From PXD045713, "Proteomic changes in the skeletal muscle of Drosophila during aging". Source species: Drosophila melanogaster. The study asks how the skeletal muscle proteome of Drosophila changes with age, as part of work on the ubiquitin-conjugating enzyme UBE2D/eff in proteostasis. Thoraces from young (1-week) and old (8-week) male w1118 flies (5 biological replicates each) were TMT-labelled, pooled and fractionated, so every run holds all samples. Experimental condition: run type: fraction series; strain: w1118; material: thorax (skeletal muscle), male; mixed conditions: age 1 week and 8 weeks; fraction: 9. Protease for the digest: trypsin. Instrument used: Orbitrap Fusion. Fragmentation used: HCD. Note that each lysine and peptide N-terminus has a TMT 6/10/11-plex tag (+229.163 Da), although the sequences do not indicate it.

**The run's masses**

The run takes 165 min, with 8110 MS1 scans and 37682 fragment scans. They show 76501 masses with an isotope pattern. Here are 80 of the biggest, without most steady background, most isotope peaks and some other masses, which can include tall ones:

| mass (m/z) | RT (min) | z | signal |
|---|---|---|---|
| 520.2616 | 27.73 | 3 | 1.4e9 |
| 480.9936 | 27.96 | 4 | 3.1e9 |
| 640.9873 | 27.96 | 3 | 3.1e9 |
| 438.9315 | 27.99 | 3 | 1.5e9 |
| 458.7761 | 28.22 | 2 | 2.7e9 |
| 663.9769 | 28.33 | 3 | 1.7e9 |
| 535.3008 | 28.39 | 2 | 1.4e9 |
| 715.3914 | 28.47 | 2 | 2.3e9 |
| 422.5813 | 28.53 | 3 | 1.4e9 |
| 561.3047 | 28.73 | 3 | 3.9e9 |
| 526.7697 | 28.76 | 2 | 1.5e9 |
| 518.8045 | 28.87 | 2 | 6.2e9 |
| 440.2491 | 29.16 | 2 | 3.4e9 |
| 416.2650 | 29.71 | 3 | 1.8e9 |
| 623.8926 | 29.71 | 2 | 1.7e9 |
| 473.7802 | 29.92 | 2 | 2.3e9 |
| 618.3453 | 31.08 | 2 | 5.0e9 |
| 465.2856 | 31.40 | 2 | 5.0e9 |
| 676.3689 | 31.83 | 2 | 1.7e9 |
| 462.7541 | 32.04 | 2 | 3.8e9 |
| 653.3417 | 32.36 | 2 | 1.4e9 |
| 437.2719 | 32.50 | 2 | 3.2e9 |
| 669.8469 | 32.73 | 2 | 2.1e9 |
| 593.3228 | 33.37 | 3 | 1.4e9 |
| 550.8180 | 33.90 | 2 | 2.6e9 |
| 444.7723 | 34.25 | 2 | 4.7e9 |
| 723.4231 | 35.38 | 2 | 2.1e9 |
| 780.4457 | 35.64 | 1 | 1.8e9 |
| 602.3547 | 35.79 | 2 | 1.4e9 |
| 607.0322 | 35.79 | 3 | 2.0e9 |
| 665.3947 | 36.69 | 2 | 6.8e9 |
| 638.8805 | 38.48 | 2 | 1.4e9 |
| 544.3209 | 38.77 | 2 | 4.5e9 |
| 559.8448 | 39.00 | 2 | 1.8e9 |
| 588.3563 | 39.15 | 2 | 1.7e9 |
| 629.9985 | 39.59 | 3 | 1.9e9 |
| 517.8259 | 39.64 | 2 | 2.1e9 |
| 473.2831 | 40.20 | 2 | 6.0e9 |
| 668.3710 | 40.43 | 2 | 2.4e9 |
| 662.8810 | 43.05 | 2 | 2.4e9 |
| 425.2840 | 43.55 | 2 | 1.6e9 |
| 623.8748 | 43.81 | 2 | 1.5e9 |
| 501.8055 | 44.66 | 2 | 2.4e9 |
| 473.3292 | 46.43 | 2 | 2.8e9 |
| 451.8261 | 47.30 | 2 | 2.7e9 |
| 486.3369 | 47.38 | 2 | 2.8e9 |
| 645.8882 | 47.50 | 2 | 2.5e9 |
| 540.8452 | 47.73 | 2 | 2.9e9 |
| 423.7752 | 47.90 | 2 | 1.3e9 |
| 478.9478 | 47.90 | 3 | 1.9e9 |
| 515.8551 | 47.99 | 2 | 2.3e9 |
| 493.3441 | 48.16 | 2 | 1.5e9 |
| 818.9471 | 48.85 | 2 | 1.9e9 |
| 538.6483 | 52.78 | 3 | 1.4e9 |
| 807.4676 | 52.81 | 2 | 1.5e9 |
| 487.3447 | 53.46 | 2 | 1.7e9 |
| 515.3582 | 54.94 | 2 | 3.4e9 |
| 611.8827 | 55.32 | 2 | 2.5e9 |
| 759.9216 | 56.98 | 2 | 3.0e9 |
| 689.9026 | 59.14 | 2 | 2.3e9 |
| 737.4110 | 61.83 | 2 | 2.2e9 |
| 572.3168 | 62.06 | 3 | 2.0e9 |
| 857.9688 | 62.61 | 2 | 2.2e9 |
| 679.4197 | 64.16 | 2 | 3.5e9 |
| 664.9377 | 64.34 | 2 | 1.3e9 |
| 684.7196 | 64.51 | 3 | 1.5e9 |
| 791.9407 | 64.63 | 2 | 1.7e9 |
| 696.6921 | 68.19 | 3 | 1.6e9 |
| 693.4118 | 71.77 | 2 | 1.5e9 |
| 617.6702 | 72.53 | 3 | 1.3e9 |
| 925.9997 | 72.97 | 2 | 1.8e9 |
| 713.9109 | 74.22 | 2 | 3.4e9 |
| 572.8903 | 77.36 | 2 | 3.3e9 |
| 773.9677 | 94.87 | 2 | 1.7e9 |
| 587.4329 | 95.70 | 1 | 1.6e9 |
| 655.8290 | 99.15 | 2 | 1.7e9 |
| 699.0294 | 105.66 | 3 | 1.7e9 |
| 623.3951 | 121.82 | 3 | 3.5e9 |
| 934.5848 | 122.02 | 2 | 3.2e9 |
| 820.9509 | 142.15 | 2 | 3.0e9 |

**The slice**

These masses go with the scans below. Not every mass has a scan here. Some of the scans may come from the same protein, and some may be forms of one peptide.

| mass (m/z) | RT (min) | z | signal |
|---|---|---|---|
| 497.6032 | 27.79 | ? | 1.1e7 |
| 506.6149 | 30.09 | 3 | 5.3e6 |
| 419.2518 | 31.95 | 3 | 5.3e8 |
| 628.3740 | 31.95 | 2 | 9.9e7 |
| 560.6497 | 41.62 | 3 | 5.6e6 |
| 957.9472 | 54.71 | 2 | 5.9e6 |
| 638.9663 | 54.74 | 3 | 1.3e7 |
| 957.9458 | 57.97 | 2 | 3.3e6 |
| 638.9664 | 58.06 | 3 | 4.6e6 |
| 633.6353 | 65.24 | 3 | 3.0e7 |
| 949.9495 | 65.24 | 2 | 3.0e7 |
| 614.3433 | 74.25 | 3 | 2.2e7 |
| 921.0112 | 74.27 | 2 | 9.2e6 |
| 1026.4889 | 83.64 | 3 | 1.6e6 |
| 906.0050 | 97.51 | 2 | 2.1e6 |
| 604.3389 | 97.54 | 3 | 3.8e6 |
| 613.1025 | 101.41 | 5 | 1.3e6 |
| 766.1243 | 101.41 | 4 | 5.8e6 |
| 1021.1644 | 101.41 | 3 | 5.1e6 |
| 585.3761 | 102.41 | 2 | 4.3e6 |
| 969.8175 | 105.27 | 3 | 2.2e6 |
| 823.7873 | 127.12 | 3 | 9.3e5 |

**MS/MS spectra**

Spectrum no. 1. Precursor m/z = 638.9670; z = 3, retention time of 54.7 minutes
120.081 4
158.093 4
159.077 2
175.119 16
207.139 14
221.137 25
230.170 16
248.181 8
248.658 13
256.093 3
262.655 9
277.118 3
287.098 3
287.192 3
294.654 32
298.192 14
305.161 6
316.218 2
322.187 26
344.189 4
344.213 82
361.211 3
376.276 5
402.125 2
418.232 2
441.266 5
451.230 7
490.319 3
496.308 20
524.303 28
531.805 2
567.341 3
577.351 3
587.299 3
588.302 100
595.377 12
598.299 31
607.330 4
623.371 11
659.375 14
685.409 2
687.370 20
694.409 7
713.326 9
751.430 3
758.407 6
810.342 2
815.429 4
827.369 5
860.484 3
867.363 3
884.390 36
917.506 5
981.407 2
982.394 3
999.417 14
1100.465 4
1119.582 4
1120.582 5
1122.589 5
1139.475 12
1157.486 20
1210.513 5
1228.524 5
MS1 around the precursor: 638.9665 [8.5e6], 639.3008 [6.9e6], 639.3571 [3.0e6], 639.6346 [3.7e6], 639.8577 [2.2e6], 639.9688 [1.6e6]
Proposed sequence: GGPM[+15.9949]VAGTDGNDFEFR
Confidence in the match: 0.99
Fragment ions: 588.302 (b4), 344.213 (b2), 884.390 (y7), 598.299 (y4), 524.303 (b4-64), 322.187 (y2), 1157.486 (y10), 687.370 (b5), 175.119 (y1), 230.170 (intact tag), 999.417 (y8), 659.375 (a5), 1139.475 (y10-18), 623.371 (b5-64), 713.326 (y5), 694.409 (b6-64), 451.230 (y3), 305.161 (y2-17), 758.407 (b6), 827.369 (y6), 1210.513 (y11-18), 1228.524 (y11), 441.266 (b3), 120.081 (imm. F), 1100.465 (y9), 158.093 (y1-17), 815.429 (b7), 287.192 (b1), 751.430 (b7-64), 287.098 (internal-DGN), 867.363 (y7-17), 277.118 (internal-FE), 982.394 (y8-17), 981.407 (y8-18), 316.218 (a2), 402.125 (internal-DGND), 159.077 (internal-GT), 810.342 (y6-17)

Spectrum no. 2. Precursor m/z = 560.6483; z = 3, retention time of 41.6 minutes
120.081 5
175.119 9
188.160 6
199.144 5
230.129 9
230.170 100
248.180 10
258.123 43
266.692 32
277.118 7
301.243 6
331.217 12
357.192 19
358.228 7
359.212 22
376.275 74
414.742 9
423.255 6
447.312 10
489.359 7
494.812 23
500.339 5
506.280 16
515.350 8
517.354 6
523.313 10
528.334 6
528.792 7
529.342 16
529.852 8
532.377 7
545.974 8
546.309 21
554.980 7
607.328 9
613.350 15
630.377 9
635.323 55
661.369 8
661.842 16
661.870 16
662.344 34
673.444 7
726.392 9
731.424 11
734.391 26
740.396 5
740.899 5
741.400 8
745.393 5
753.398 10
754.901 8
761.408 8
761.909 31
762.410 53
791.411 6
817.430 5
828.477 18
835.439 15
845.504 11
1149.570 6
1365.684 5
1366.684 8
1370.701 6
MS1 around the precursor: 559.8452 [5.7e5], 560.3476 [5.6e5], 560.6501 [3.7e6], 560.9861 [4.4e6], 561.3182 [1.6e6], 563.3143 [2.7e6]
Proposed sequence: EFEVTPTDRK
Confidence in the match: 0.99
Fragment ions: 230.170 (intact tag), 376.275 (y1), 635.323 (b3), 266.692 (y2^2), 734.391 (b4), 359.212 (b1), 828.477 (y5-17), 506.280 (b2), 835.439 (b5), 331.217 (a1), 845.504 (y5), 731.424 (y4-17), 523.313 (y7^2), 607.328 (a3), 630.377 (y3-17), 414.742 (y5-17^2), 661.369 (y9^2), 515.350 (y2-17), 532.377 (y2), 423.255 (y5^2), 120.081 (imm. F), 817.430 (b5-18)

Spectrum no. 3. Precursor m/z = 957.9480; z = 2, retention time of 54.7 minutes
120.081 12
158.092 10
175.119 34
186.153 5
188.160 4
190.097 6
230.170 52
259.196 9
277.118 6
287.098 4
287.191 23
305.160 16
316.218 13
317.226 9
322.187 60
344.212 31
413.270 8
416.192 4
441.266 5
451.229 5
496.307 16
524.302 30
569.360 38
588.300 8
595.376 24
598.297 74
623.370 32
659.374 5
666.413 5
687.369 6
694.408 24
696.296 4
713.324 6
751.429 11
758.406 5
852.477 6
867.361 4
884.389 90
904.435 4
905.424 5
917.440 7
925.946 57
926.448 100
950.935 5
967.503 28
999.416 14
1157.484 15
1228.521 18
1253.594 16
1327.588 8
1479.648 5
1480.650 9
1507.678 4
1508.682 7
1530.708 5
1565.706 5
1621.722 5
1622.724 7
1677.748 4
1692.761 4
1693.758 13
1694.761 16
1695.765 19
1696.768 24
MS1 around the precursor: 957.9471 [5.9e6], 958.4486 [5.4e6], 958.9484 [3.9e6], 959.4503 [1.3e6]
Same neutral mass as scan 1, in a different charge state and at about the same time. The peaks in common include that scan's y2, y3, y4, y5, y7, y8, y10 and y11.
Proposed sequence: GGPM[+15.9949]VAGTDGNDFEFR
Confidence in the match: 0.99
Fragment ions: 926.448 (precursor-64^2 M+1), 884.389 (y7), 598.297 (y4), 322.187 (y2), 925.946 (precursor-64^2), 230.170 (intact tag), 175.119 (y1), 623.370 (b5-64), 344.212 (b2), 524.302 (b4-64), 967.503 (b9-64), 694.408 (b6-64), 287.191 (b1), 1228.521 (y11), 1253.594 (b12-64), 305.160 (y2-17), 1157.484 (y10), 999.416 (y8), 316.218 (a2), 120.081 (imm. F), 751.429 (b7-64), 158.092 (y1-17), 259.196 (a1), 1327.588 (y12), 588.300 (b4), 413.270 (a3), 1508.682 (y14-64 M+1), 687.369 (b5), 277.118 (internal-FE), 852.477 (b8-64), 713.324 (y5), 659.374 (a5), 758.406 (b6), 441.266 (b3), 451.229 (y3), 287.098 (internal-DGN), 696.296 (y5-17), 1507.678 (y14-64), 867.361 (y7-17)

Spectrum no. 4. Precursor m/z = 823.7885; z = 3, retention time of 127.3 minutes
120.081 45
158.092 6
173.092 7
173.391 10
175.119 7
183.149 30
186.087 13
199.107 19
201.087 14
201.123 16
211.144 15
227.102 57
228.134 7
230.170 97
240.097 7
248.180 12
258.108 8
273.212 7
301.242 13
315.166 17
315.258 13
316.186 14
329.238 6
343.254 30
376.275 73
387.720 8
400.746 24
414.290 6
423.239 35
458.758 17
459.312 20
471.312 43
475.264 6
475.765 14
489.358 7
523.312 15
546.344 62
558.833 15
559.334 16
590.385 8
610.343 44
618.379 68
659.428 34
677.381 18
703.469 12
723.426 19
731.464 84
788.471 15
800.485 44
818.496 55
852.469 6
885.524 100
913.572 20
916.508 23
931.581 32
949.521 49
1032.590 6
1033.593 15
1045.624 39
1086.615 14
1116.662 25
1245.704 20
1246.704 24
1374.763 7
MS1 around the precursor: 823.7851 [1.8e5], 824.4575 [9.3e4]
Proposed sequence: LQFISLNAEQFPEISM[+15.9949]K
Confidence in the match: 0.99
Fragment ions: 885.524 (y6-64), 230.170 (intact tag), 731.464 (b4), 376.275 (y1), 618.379 (b3), 546.344 (y3-64), 227.102 (internal-PE), 818.496 (b5), 949.521 (y6), 120.081 (imm. F), 800.485 (b5-18), 610.343 (y3), 471.312 (b2), 1045.624 (b7), 659.428 (y4-64), 931.581 (b6), 343.254 (b1), 1116.662 (b8), 1246.704 (b9 M+1), 1245.704 (b9), 913.572 (b6-18), 459.312 (y2-64), 723.426 (y4), 199.107 (internal-PE-28), 315.166 (internal-SLN), 201.123 (internal-IS), 788.471 (y5-64), 523.312 (y2), 201.087 (internal-AE), 315.258 (a1), 186.087 (internal-NA), 703.469 (a4), 590.385 (a3), 258.108 (internal-EQ), 228.134 (internal-LN), 173.092 (internal-AE-28), 240.097 (internal-EQ-18), 852.469 (y5), 475.264 (y6^2), 158.092 (internal-NA-28), 1032.590 (y7-64)

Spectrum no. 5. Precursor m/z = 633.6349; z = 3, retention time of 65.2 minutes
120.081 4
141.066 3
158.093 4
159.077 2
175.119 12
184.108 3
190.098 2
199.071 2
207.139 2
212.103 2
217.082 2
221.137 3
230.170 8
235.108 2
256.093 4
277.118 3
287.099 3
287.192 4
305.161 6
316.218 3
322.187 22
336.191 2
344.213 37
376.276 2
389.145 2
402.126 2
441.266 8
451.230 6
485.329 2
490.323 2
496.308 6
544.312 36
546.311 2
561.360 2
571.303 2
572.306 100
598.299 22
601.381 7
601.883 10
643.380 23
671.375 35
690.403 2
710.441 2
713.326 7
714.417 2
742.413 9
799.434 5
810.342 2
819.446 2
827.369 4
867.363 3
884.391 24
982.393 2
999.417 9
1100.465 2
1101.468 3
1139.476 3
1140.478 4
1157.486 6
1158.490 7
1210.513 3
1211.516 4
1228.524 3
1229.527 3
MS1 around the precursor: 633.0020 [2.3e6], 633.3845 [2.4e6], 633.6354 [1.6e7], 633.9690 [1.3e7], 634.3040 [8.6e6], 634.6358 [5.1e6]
Compared with scan 1, this peptide measures about 16.00 Da lighter. Recurring here: that scan's y4, y5, y6, y7, y8, y9, y10 and y11. Moved by the same mass: scan 1's b4 to 572.306, b5 to 671.375, b6 to 742.413, b7 to 799.434.
Proposed sequence: GGPMVAGTDGNDFEFR
Confidence in the match: 0.99
Fragment ions: 572.306 (b4), 344.213 (b2), 544.312 (a4), 671.375 (b5), 884.391 (y7), 643.380 (a5), 598.299 (y4), 322.187 (y2), 175.119 (y1), 999.417 (y8), 742.413 (b6), 230.170 (intact tag), 441.266 (b3), 713.326 (y5), 1158.490 (y10 M+1), 451.230 (y3), 1157.486 (y10), 305.161 (y2-17), 799.434 (b7), 1140.478 (y10-18 M+1), 827.369 (y6), 120.081 (imm. F), 287.192 (b1), 158.093 (y1-17), 1229.527 (y11 M+1), 1139.476 (y10-18), 287.099 (internal-DGN), 867.363 (y7-17), 1101.468 (y9 M+1), 1228.524 (y11), 141.066 (internal-GT-18), 277.118 (internal-FE), 1210.513 (y11-18), 316.218 (a2), 1100.465 (y9), 159.077 (internal-GT), 217.082 (internal-TD), 982.393 (y8-17), 714.417 (a6), 199.071 (internal-TD-18), 402.126 (internal-DGND), 810.342 (y6-17)

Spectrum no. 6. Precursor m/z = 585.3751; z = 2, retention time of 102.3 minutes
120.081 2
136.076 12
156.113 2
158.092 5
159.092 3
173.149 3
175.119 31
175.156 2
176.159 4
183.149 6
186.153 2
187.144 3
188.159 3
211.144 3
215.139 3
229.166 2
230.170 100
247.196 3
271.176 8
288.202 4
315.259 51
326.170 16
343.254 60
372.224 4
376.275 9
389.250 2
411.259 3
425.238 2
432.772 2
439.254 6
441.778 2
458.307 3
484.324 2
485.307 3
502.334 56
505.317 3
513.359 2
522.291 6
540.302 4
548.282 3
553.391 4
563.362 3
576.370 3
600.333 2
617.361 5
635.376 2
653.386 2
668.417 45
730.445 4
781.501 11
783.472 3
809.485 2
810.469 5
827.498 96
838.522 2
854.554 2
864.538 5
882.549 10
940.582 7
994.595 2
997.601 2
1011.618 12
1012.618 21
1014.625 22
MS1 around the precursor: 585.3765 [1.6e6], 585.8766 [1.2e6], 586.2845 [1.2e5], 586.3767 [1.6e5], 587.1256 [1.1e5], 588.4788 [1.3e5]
Proposed sequence: IPLDLTLR
Confidence in the match: 0.99
Fragment ions: 230.170 (intact tag), 827.498 (y7), 343.254 (b1), 502.334 (y4), 315.259 (a1), 668.417 (b4), 175.119 (y1), 326.170 (internal-PLD), 781.501 (b5), 882.549 (b6), 271.176 (y2-17), 439.254 (internal-PLDL), 183.149 (internal-PL-28), 617.361 (y5), 810.469 (y7-17), 158.092 (y1-17), 864.538 (b6-18), 540.302 (internal-PLDLT), 288.202 (y2), 730.445 (y6), 553.391 (b3), 372.224 (y3-17), 187.144 (internal-LT-28), 215.139 (internal-LT), 485.307 (y4-17), 211.144 (internal-PL), 576.370 (precursor-18^2), 389.250 (y3), 809.485 (y7-18), 484.324 (y4-18), 653.386 (internal-PLDLTL), 600.333 (y5-17), 854.554 (a6)

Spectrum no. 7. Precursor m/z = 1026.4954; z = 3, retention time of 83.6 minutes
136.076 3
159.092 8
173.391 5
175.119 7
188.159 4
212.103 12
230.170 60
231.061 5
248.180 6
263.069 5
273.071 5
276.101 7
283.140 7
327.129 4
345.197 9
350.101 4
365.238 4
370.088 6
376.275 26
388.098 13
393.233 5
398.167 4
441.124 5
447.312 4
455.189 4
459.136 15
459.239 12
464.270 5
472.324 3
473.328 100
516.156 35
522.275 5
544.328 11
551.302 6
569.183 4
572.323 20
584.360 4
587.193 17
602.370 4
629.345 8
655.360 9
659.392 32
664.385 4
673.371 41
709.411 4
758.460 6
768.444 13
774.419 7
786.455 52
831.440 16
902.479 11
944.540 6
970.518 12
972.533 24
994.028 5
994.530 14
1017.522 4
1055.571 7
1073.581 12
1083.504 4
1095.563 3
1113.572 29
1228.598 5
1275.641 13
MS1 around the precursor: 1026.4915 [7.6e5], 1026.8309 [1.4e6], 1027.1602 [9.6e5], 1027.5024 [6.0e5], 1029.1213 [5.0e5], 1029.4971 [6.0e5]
Proposed sequence: DNLTLWTSDM[+15.9949]QAEVDPNAGDGEPK
Confidence in the match: 0.99
Fragment ions: 473.328 (y2), 230.170 (intact tag), 786.455 (b5), 673.371 (b4), 659.392 (y4), 1113.572 (y9), 376.275 (y1), 972.533 (b6), 572.323 (b3), 831.440 (y6), 768.444 (b5-18), 1275.641 (b9), 459.239 (b2), 1073.581 (b7), 212.103 (internal-PN), 902.479 (y7), 544.328 (a3), 345.197 (b1), 655.360 (b4-18), 159.092 (imm. W), 1055.571 (b7-18), 283.140 (internal-PNA), 774.419 (y5), 276.101 (internal-M[+15.9949]Q), 758.460 (a5), 944.540 (a6), 1228.598 (y10), 263.069 (internal-DM[+15.9949]), 602.370 (y3), 327.129 (internal-DPN), 455.189 (internal-PNAGD), 398.167 (internal-DPNA), 584.360 (y3-18), 350.101 (internal-SDM[+15.9949]), 1095.563 (y9-18)

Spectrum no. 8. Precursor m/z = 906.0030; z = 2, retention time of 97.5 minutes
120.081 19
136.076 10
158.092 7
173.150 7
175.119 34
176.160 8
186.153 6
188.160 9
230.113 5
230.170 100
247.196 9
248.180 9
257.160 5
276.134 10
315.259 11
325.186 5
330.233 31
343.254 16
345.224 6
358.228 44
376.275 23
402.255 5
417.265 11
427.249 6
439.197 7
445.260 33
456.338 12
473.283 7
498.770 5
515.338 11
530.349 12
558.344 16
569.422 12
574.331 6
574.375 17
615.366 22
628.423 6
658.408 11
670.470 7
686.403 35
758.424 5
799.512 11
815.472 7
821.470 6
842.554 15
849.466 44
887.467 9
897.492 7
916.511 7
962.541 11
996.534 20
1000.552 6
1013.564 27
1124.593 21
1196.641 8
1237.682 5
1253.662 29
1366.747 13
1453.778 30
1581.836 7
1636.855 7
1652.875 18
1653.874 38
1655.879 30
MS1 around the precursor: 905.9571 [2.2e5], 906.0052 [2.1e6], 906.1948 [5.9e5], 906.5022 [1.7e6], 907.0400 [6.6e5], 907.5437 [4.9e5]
Proposed sequence: QSLGAYFQLTQAVR
Confidence in the match: 0.99
Fragment ions: 230.170 (intact tag), 849.466 (b6), 358.228 (b1), 686.403 (b5), 175.119 (y1), 445.260 (b2), 330.233 (a1), 1453.778 (y13), 1253.662 (y11), 615.366 (b4), 1124.593 (b8), 996.534 (b7), 120.081 (imm. F), 558.344 (b3), 1366.747 (y12), 530.349 (a3), 658.408 (a5), 417.265 (a2), 962.541 (y8), 276.134 (internal-FQ), 136.076 (imm. Y), 1196.641 (y10), 815.472 (y7), 439.197 (internal-YFQ), 897.492 (precursor-17^2), 473.283 (y4), 158.092 (y1-17), 574.331 (y5), 821.470 (a6), 427.249 (b2-18), 345.224 (y3), 1237.682 (b9), 257.160 (y2-17), 230.113 (internal-TQ)

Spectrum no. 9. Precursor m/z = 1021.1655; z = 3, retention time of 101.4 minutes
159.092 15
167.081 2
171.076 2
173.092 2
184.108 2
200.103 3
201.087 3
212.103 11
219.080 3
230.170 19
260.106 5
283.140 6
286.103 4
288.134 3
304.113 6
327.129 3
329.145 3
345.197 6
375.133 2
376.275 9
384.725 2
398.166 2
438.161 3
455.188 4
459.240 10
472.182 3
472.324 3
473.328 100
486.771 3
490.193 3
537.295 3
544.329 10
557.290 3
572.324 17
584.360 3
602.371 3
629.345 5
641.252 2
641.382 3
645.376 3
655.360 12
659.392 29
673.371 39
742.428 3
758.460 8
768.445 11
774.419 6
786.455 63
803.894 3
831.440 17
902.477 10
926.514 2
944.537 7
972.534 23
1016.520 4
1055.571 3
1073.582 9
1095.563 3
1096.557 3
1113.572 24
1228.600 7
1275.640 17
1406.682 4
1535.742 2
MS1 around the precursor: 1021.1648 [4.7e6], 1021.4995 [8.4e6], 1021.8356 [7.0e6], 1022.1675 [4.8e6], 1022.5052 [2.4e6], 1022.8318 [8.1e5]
Relative to scan 7, this peptide measures about 15.99 Da lighter. The peaks in common include that scan's y2, y3, y4, y5, y6, y7, y9 and y10.
Proposed sequence: DNLTLWTSDMQAEVDPNAGDGEPK
Confidence in the match: 0.99
Fragment ions: 473.328 (y2), 786.455 (b5), 673.371 (b4), 659.392 (y4), 1113.572 (y9), 972.534 (b6), 230.170 (intact tag), 1275.640 (b9), 572.324 (b3), 831.440 (y6), 159.092 (imm. W), 655.360 (b4-18), 768.445 (b5-18), 212.103 (internal-PN), 544.329 (a3), 459.240 (b2), 902.477 (y7), 1073.582 (b7), 376.275 (y1), 758.460 (a5), 944.537 (a6), 1228.600 (y10), 283.140 (internal-PNA), 774.419 (y5), 345.197 (b1), 304.113 (internal-TSD), 260.106 (internal-MQ), 1016.520 (y8), 286.103 (internal-TSD-18), 455.188 (internal-PNAGD), 1406.682 (b10), 645.376 (a4), 490.193 (internal-WTSD), 557.290 (y9^2), 201.087 (internal-AE), 584.360 (y3-18), 1096.557 (y9-18 M+1), 1095.563 (y9-18), 329.145 (internal-QAE), 200.103 (internal-QA), 288.134 (internal-WT), 641.382 (y4-18), 327.129 (internal-DPN), 1055.571 (b7-18), 602.371 (y3), 398.166 (internal-DPNA), 184.108 (internal-PN-28), 375.133 (internal-DMQ), 173.092 (internal-AE-28)

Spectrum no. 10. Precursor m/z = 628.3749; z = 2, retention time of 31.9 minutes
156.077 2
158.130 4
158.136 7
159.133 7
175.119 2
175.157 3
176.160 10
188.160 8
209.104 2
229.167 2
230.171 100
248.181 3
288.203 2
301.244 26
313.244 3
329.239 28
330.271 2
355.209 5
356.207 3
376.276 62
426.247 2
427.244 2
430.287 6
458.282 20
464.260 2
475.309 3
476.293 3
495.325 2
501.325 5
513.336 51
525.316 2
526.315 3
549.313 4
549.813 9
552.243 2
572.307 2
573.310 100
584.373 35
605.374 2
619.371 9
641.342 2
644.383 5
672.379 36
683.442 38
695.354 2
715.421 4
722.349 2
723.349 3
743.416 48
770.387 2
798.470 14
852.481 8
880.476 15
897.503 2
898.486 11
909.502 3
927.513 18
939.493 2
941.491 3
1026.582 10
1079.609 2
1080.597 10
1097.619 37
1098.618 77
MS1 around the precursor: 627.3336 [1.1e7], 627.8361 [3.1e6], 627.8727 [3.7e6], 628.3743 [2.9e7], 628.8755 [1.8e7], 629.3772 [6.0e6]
Proposed sequence: VEDVAHK
Confidence in the match: 0.99
Fragment ions: 573.310 (b3), 230.171 (intact tag), 376.276 (y1), 513.336 (y2), 743.416 (b5), 683.442 (y4), 672.379 (b4), 584.373 (y3), 329.239 (b1), 301.244 (a1), 458.282 (b2), 927.513 (y6), 880.476 (b6), 798.470 (y5), 619.371 (precursor-18^2), 852.481 (a6), 430.287 (a2), 644.383 (a4), 715.421 (a5), 909.502 (y6-18), 209.104 (internal-AH), 464.260 (y6^2), 495.325 (y2-18)

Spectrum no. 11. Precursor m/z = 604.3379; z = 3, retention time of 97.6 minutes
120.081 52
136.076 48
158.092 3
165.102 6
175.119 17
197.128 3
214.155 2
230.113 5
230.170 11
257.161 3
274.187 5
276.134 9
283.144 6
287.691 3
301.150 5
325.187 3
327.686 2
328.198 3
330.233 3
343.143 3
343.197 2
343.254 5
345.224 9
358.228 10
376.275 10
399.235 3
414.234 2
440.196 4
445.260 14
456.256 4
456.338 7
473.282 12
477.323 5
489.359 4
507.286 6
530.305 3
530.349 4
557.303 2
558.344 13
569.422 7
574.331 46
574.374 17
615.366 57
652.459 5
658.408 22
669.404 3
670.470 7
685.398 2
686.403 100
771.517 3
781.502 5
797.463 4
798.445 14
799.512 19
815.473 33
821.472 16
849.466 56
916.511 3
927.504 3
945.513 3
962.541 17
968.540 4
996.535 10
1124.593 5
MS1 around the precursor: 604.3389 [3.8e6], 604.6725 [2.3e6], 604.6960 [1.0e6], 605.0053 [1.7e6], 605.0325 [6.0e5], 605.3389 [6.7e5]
Same neutral mass as scan 8, at another charge and at about the same time. Shared peaks include scan 8's b7, b8, y1, y3, y4, y5, y7 and y8.
Proposed sequence: QSLGAYFQLTQAVR
Confidence in the match: 0.99
Fragment ions: 686.403 (b5), 615.366 (b4), 849.466 (b6), 120.081 (imm. F), 136.076 (imm. Y), 574.331 (y5), 815.473 (y7), 658.408 (a5), 962.541 (y8), 175.119 (y1), 821.472 (a6), 798.445 (y7-17), 445.260 (b2), 558.344 (b3), 473.282 (y4), 230.170 (intact tag), 358.228 (b1), 996.535 (b7), 345.224 (y3), 276.134 (internal-FQ), 1124.593 (b8), 230.113 (internal-TQ), 301.150 (internal-TQA), 274.187 (y2), 456.256 (y4-17), 530.349 (a3), 797.463 (y7-18), 968.540 (a7), 257.161 (y2-17), 399.235 (y7-18^2), 325.187 (internal-QLT-18), 945.513 (y8-17), 328.198 (y3-17), 158.092 (y1-17), 669.404 (y6-18), 330.233 (a1), 343.197 (internal-QLT), 557.303 (y5-17), 414.234 (internal-LTQA)

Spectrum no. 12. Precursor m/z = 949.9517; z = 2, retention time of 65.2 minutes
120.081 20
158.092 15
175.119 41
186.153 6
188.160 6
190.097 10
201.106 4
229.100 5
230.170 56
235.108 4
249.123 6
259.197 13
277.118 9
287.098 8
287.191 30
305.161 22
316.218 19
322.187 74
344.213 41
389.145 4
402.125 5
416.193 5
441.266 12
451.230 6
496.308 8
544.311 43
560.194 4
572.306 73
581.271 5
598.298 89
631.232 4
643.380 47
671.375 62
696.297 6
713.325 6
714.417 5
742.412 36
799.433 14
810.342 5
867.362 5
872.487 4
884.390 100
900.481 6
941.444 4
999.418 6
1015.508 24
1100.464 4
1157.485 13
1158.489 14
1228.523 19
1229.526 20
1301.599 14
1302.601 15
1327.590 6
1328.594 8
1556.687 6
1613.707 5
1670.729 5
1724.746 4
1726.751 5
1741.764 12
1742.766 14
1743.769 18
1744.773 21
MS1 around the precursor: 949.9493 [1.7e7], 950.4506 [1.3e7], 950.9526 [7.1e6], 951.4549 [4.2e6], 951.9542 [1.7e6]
Same neutral mass as scan 5, in a different charge state and at about the same time. Recurring here: that scan's y3, y4, y5, y7, y8, y9, y10 and y11.
Proposed sequence: GGPMVAGTDGNDFEFR
Confidence in the match: 0.99
Fragment ions: 884.390 (y7), 598.298 (y4), 322.187 (y2), 572.306 (b4), 671.375 (b5), 230.170 (intact tag), 643.380 (a5), 544.311 (a4), 175.119 (y1), 344.213 (b2), 742.412 (b6), 287.191 (b1), 1015.508 (b9), 305.161 (y2-17), 1229.526 (y11 M+1), 120.081 (imm. F), 1228.523 (y11), 316.218 (a2), 158.092 (y1-17), 1302.601 (b12 M+1), 799.433 (b7), 1301.599 (b12), 1158.489 (y10 M+1), 259.197 (a1), 1157.485 (y10), 441.266 (b3), 277.118 (internal-FE), 287.098 (internal-DGN), 1328.594 (y12 M+1), 451.230 (y3), 713.325 (y5), 1327.590 (y12), 999.418 (y8), 249.123 (internal-FE-28), 900.481 (b8), 696.297 (y5-17), 229.100 (internal-PM), 810.342 (y6-17), 402.125 (internal-DGND), 867.362 (y7-17), 581.271 (y4-17), 714.417 (a6), 872.487 (a8), 1100.464 (y9), 941.444 (precursor-17^2), 201.106 (internal-PM-28)

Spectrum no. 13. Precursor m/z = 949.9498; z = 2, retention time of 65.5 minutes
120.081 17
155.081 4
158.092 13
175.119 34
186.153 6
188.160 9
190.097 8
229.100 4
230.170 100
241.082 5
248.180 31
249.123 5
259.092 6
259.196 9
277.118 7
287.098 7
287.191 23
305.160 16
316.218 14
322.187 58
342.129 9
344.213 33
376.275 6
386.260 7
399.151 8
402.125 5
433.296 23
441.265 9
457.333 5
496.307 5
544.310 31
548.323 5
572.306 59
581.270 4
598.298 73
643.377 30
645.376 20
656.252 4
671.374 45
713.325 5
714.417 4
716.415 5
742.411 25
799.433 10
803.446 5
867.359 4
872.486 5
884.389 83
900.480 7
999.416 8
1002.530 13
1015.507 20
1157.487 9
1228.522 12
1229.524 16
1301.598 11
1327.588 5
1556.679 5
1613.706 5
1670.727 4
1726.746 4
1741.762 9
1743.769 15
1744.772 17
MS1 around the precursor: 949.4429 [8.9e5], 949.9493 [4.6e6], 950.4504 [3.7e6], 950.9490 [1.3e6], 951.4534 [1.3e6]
Same neutral mass as scan 5, at another charge and at about the same time. Shared peaks include scan 5's y1, y2, y4, y5, y7, y8, y10 and y11.
Proposed sequence: GGPMVAGTDGNDFEFR
Confidence in the match: 0.99
Fragment ions: 230.170 (intact tag), 884.389 (y7), 598.298 (y4), 572.306 (b4), 322.187 (y2), 671.374 (b5), 175.119 (y1), 344.213 (b2), 544.310 (a4), 643.377 (a5), 742.411 (b6), 287.191 (b1), 1015.507 (b9), 120.081 (imm. F), 1229.524 (y11 M+1), 305.160 (y2-17), 316.218 (a2), 158.092 (y1-17), 1228.522 (y11), 1301.598 (b12), 799.433 (b7), 1157.487 (y10), 441.265 (b3), 259.196 (a1), 999.416 (y8), 277.118 (internal-FE), 287.098 (internal-DGN), 900.480 (b8), 249.123 (internal-FE-28), 402.125 (internal-DGND), 1327.588 (y12), 872.486 (a8), 713.325 (y5), 155.081 (internal-GP), 229.100 (internal-PM), 714.417 (a6), 867.359 (y7-17), 581.270 (y4-17)

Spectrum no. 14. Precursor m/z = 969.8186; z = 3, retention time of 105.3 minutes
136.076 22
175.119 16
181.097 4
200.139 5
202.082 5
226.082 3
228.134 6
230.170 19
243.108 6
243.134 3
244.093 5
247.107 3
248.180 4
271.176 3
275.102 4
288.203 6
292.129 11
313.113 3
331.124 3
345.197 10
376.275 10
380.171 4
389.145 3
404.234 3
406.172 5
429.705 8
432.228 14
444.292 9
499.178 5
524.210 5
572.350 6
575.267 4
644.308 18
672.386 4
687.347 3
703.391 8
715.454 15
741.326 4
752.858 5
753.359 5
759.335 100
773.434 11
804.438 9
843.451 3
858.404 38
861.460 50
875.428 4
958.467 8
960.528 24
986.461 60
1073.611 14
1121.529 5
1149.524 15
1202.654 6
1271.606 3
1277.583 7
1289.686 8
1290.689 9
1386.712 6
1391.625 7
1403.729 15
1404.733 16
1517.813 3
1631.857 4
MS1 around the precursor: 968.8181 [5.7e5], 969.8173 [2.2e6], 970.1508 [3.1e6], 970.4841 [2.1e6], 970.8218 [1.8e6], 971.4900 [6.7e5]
Proposed sequence: DSPDDVQYQNINSELVGTMQGVIR
Confidence in the match: 0.99
Fragment ions: 759.335 (b5), 986.461 (b7), 861.460 (y8), 858.404 (b6), 960.528 (y9), 136.076 (imm. Y), 230.170 (intact tag), 644.308 (b4), 1404.733 (y13 M+1), 175.119 (y1), 1403.729 (y13), 1149.524 (b8), 432.228 (b2), 1073.611 (y10), 292.129 (internal-QY), 345.197 (b1), 444.292 (y4), 1290.689 (y12 M+1), 804.438 (y7), 703.391 (y6), 1289.686 (y12), 958.467 (a7), 1277.583 (b9), 1391.625 (b10), 228.134 (internal-VQ), 1202.654 (y11), 288.203 (y2), 572.350 (y5), 243.108 (internal-QN), 1386.712 (y13-17), 202.082 (internal-NS), 406.172 (internal-YQN), 200.139 (internal-VQ-28), 1121.529 (a8), 741.326 (b5-18), 331.124 (internal-NSE), 243.134 (internal-EL), 271.176 (y2-17), 404.234 (a2), 313.113 (internal-NSE-18), 843.451 (y8-18)

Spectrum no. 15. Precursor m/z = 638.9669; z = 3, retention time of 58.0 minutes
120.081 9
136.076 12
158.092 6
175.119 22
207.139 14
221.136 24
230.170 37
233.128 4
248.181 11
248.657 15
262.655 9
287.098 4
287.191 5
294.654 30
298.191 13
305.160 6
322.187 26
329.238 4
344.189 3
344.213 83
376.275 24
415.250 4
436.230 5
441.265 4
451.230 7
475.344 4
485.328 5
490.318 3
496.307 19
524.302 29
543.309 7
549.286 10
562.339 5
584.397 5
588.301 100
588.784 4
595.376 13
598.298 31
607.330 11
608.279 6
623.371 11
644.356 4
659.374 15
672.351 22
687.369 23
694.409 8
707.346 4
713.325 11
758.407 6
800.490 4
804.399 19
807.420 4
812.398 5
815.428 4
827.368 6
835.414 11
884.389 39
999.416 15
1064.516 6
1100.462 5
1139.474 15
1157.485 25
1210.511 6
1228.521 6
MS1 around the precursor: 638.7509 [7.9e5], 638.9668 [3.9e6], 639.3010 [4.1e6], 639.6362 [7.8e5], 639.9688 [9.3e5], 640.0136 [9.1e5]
Same precursor as scan 1, but 3 min later. Shared peaks include scan 1's y4, y5, y6, y7, y8, y9, y10 and y11.
Proposed sequence: GGPM[+15.9949]VAGTDGNDFEFR
Confidence in the match: 0.99
Fragment ions: 588.301 (b4), 344.213 (b2), 884.389 (y7), 230.170 (intact tag), 598.298 (y4), 524.302 (b4-64), 322.187 (y2), 1157.485 (y10), 687.369 (b5), 175.119 (y1), 999.416 (y8), 1139.474 (y10-18), 659.374 (a5), 623.371 (b5-64), 713.325 (y5), 120.081 (imm. F), 694.409 (b6-64), 451.230 (y3), 758.407 (b6), 1228.521 (y11), 827.368 (y6), 1210.511 (y11-18), 305.160 (y2-17), 158.092 (y1-17), 287.191 (b1), 1100.462 (y9), 287.098 (internal-DGN), 815.428 (b7), 441.265 (b3)

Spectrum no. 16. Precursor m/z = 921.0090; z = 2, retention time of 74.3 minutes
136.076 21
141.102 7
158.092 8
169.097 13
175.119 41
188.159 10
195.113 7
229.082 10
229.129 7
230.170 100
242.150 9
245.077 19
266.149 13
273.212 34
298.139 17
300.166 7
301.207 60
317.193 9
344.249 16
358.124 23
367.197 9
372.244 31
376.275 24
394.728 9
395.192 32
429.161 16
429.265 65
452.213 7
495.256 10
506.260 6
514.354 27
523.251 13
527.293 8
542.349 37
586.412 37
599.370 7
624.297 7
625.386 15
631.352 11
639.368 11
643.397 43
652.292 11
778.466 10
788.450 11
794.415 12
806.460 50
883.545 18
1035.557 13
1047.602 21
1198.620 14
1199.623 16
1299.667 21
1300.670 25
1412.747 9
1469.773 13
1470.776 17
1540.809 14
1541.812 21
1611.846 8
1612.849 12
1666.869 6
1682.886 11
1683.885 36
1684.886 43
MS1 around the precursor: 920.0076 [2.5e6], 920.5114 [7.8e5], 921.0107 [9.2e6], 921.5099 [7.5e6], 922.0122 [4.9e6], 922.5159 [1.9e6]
Proposed sequence: AAGITYIQYSNIAAR
Confidence in the match: 0.99
Fragment ions: 230.170 (intact tag), 429.265 (b3), 301.207 (b1), 806.460 (b6), 643.397 (b5), 175.119 (y1), 542.349 (b4), 273.212 (a1), 372.244 (b2), 514.354 (a4), 1300.670 (y11 M+1), 1541.812 (y14 M+1), 1299.667 (y11), 1047.602 (b8), 136.076 (imm. Y), 1470.776 (y13 M+1), 344.249 (a2), 1199.623 (y10 M+1), 625.386 (b5-18), 1198.620 (y10), 1540.809 (y14), 1035.557 (y9), 1469.773 (y13), 794.415 (y7), 788.450 (b6-18), 631.352 (y6), 778.466 (a6), 317.193 (y3), 1412.747 (y12), 242.150 (internal-IQ), 527.293 (y5-17), 158.092 (y1-17), 229.129 (y2-17), 300.166 (y3-17), 506.260 (internal-TYIQ)

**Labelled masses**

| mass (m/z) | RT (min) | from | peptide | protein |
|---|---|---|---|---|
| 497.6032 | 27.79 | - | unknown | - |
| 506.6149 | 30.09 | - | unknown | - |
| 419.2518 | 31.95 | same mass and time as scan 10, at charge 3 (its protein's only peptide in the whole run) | VEDVAHK | GH20802p (Q9W3L4) (rests on one peptide) |
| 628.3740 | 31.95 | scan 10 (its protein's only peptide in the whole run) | VEDVAHK | GH20802p (Q9W3L4) (rests on one peptide) |
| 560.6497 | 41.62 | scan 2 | EFEVTPTDRK | jar |
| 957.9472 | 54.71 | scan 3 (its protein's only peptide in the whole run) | GGPM[+15.9949]VAGTDGNDFEFR | jagn (rests on one peptide) |
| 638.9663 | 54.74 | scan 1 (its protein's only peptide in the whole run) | GGPM[+15.9949]VAGTDGNDFEFR | jagn (rests on one peptide) |
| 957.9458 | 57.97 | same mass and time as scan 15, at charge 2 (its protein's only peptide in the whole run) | GGPM[+15.9949]VAGTDGNDFEFR | jagn (rests on one peptide) |
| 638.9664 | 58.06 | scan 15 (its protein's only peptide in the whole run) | GGPM[+15.9949]VAGTDGNDFEFR | jagn (rests on one peptide) |
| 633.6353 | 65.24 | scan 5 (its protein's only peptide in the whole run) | GGPMVAGTDGNDFEFR | jagn (rests on one peptide) |
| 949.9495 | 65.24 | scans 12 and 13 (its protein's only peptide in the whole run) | GGPMVAGTDGNDFEFR | jagn (rests on one peptide) |
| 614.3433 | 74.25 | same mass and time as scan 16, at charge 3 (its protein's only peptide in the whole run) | AAGITYIQYSNIAAR | sun (rests on one peptide) |
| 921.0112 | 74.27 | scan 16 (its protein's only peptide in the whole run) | AAGITYIQYSNIAAR | sun (rests on one peptide) |
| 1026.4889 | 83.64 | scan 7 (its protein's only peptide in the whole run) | DNLTLWTSDM[+15.9949]QAEVDPNAGDGEPK | 14-3-3epsilon (rests on one peptide) |
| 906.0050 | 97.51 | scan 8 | QSLGAYFQLTQAVR | Rpn3 |
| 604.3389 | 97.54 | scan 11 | QSLGAYFQLTQAVR | Rpn3 |
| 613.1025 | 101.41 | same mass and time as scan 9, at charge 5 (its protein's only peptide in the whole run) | DNLTLWTSDMQAEVDPNAGDGEPK | 14-3-3epsilon (rests on one peptide) |
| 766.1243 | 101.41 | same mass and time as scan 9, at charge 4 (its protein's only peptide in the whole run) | DNLTLWTSDMQAEVDPNAGDGEPK | 14-3-3epsilon (rests on one peptide) |
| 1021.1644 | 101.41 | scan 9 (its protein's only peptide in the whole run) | DNLTLWTSDMQAEVDPNAGDGEPK | 14-3-3epsilon (rests on one peptide) |
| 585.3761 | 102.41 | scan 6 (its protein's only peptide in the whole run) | IPLDLTLR | Taf6 (rests on one peptide) |
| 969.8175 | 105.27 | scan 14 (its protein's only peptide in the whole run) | DSPDDVQYQNINSELVGTMQGVIR | SrpRalpha (rests on one peptide) |
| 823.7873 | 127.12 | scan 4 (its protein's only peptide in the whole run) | LQFISLNAEQFPEISM[+15.9949]K | Grx3 (rests on one peptide) |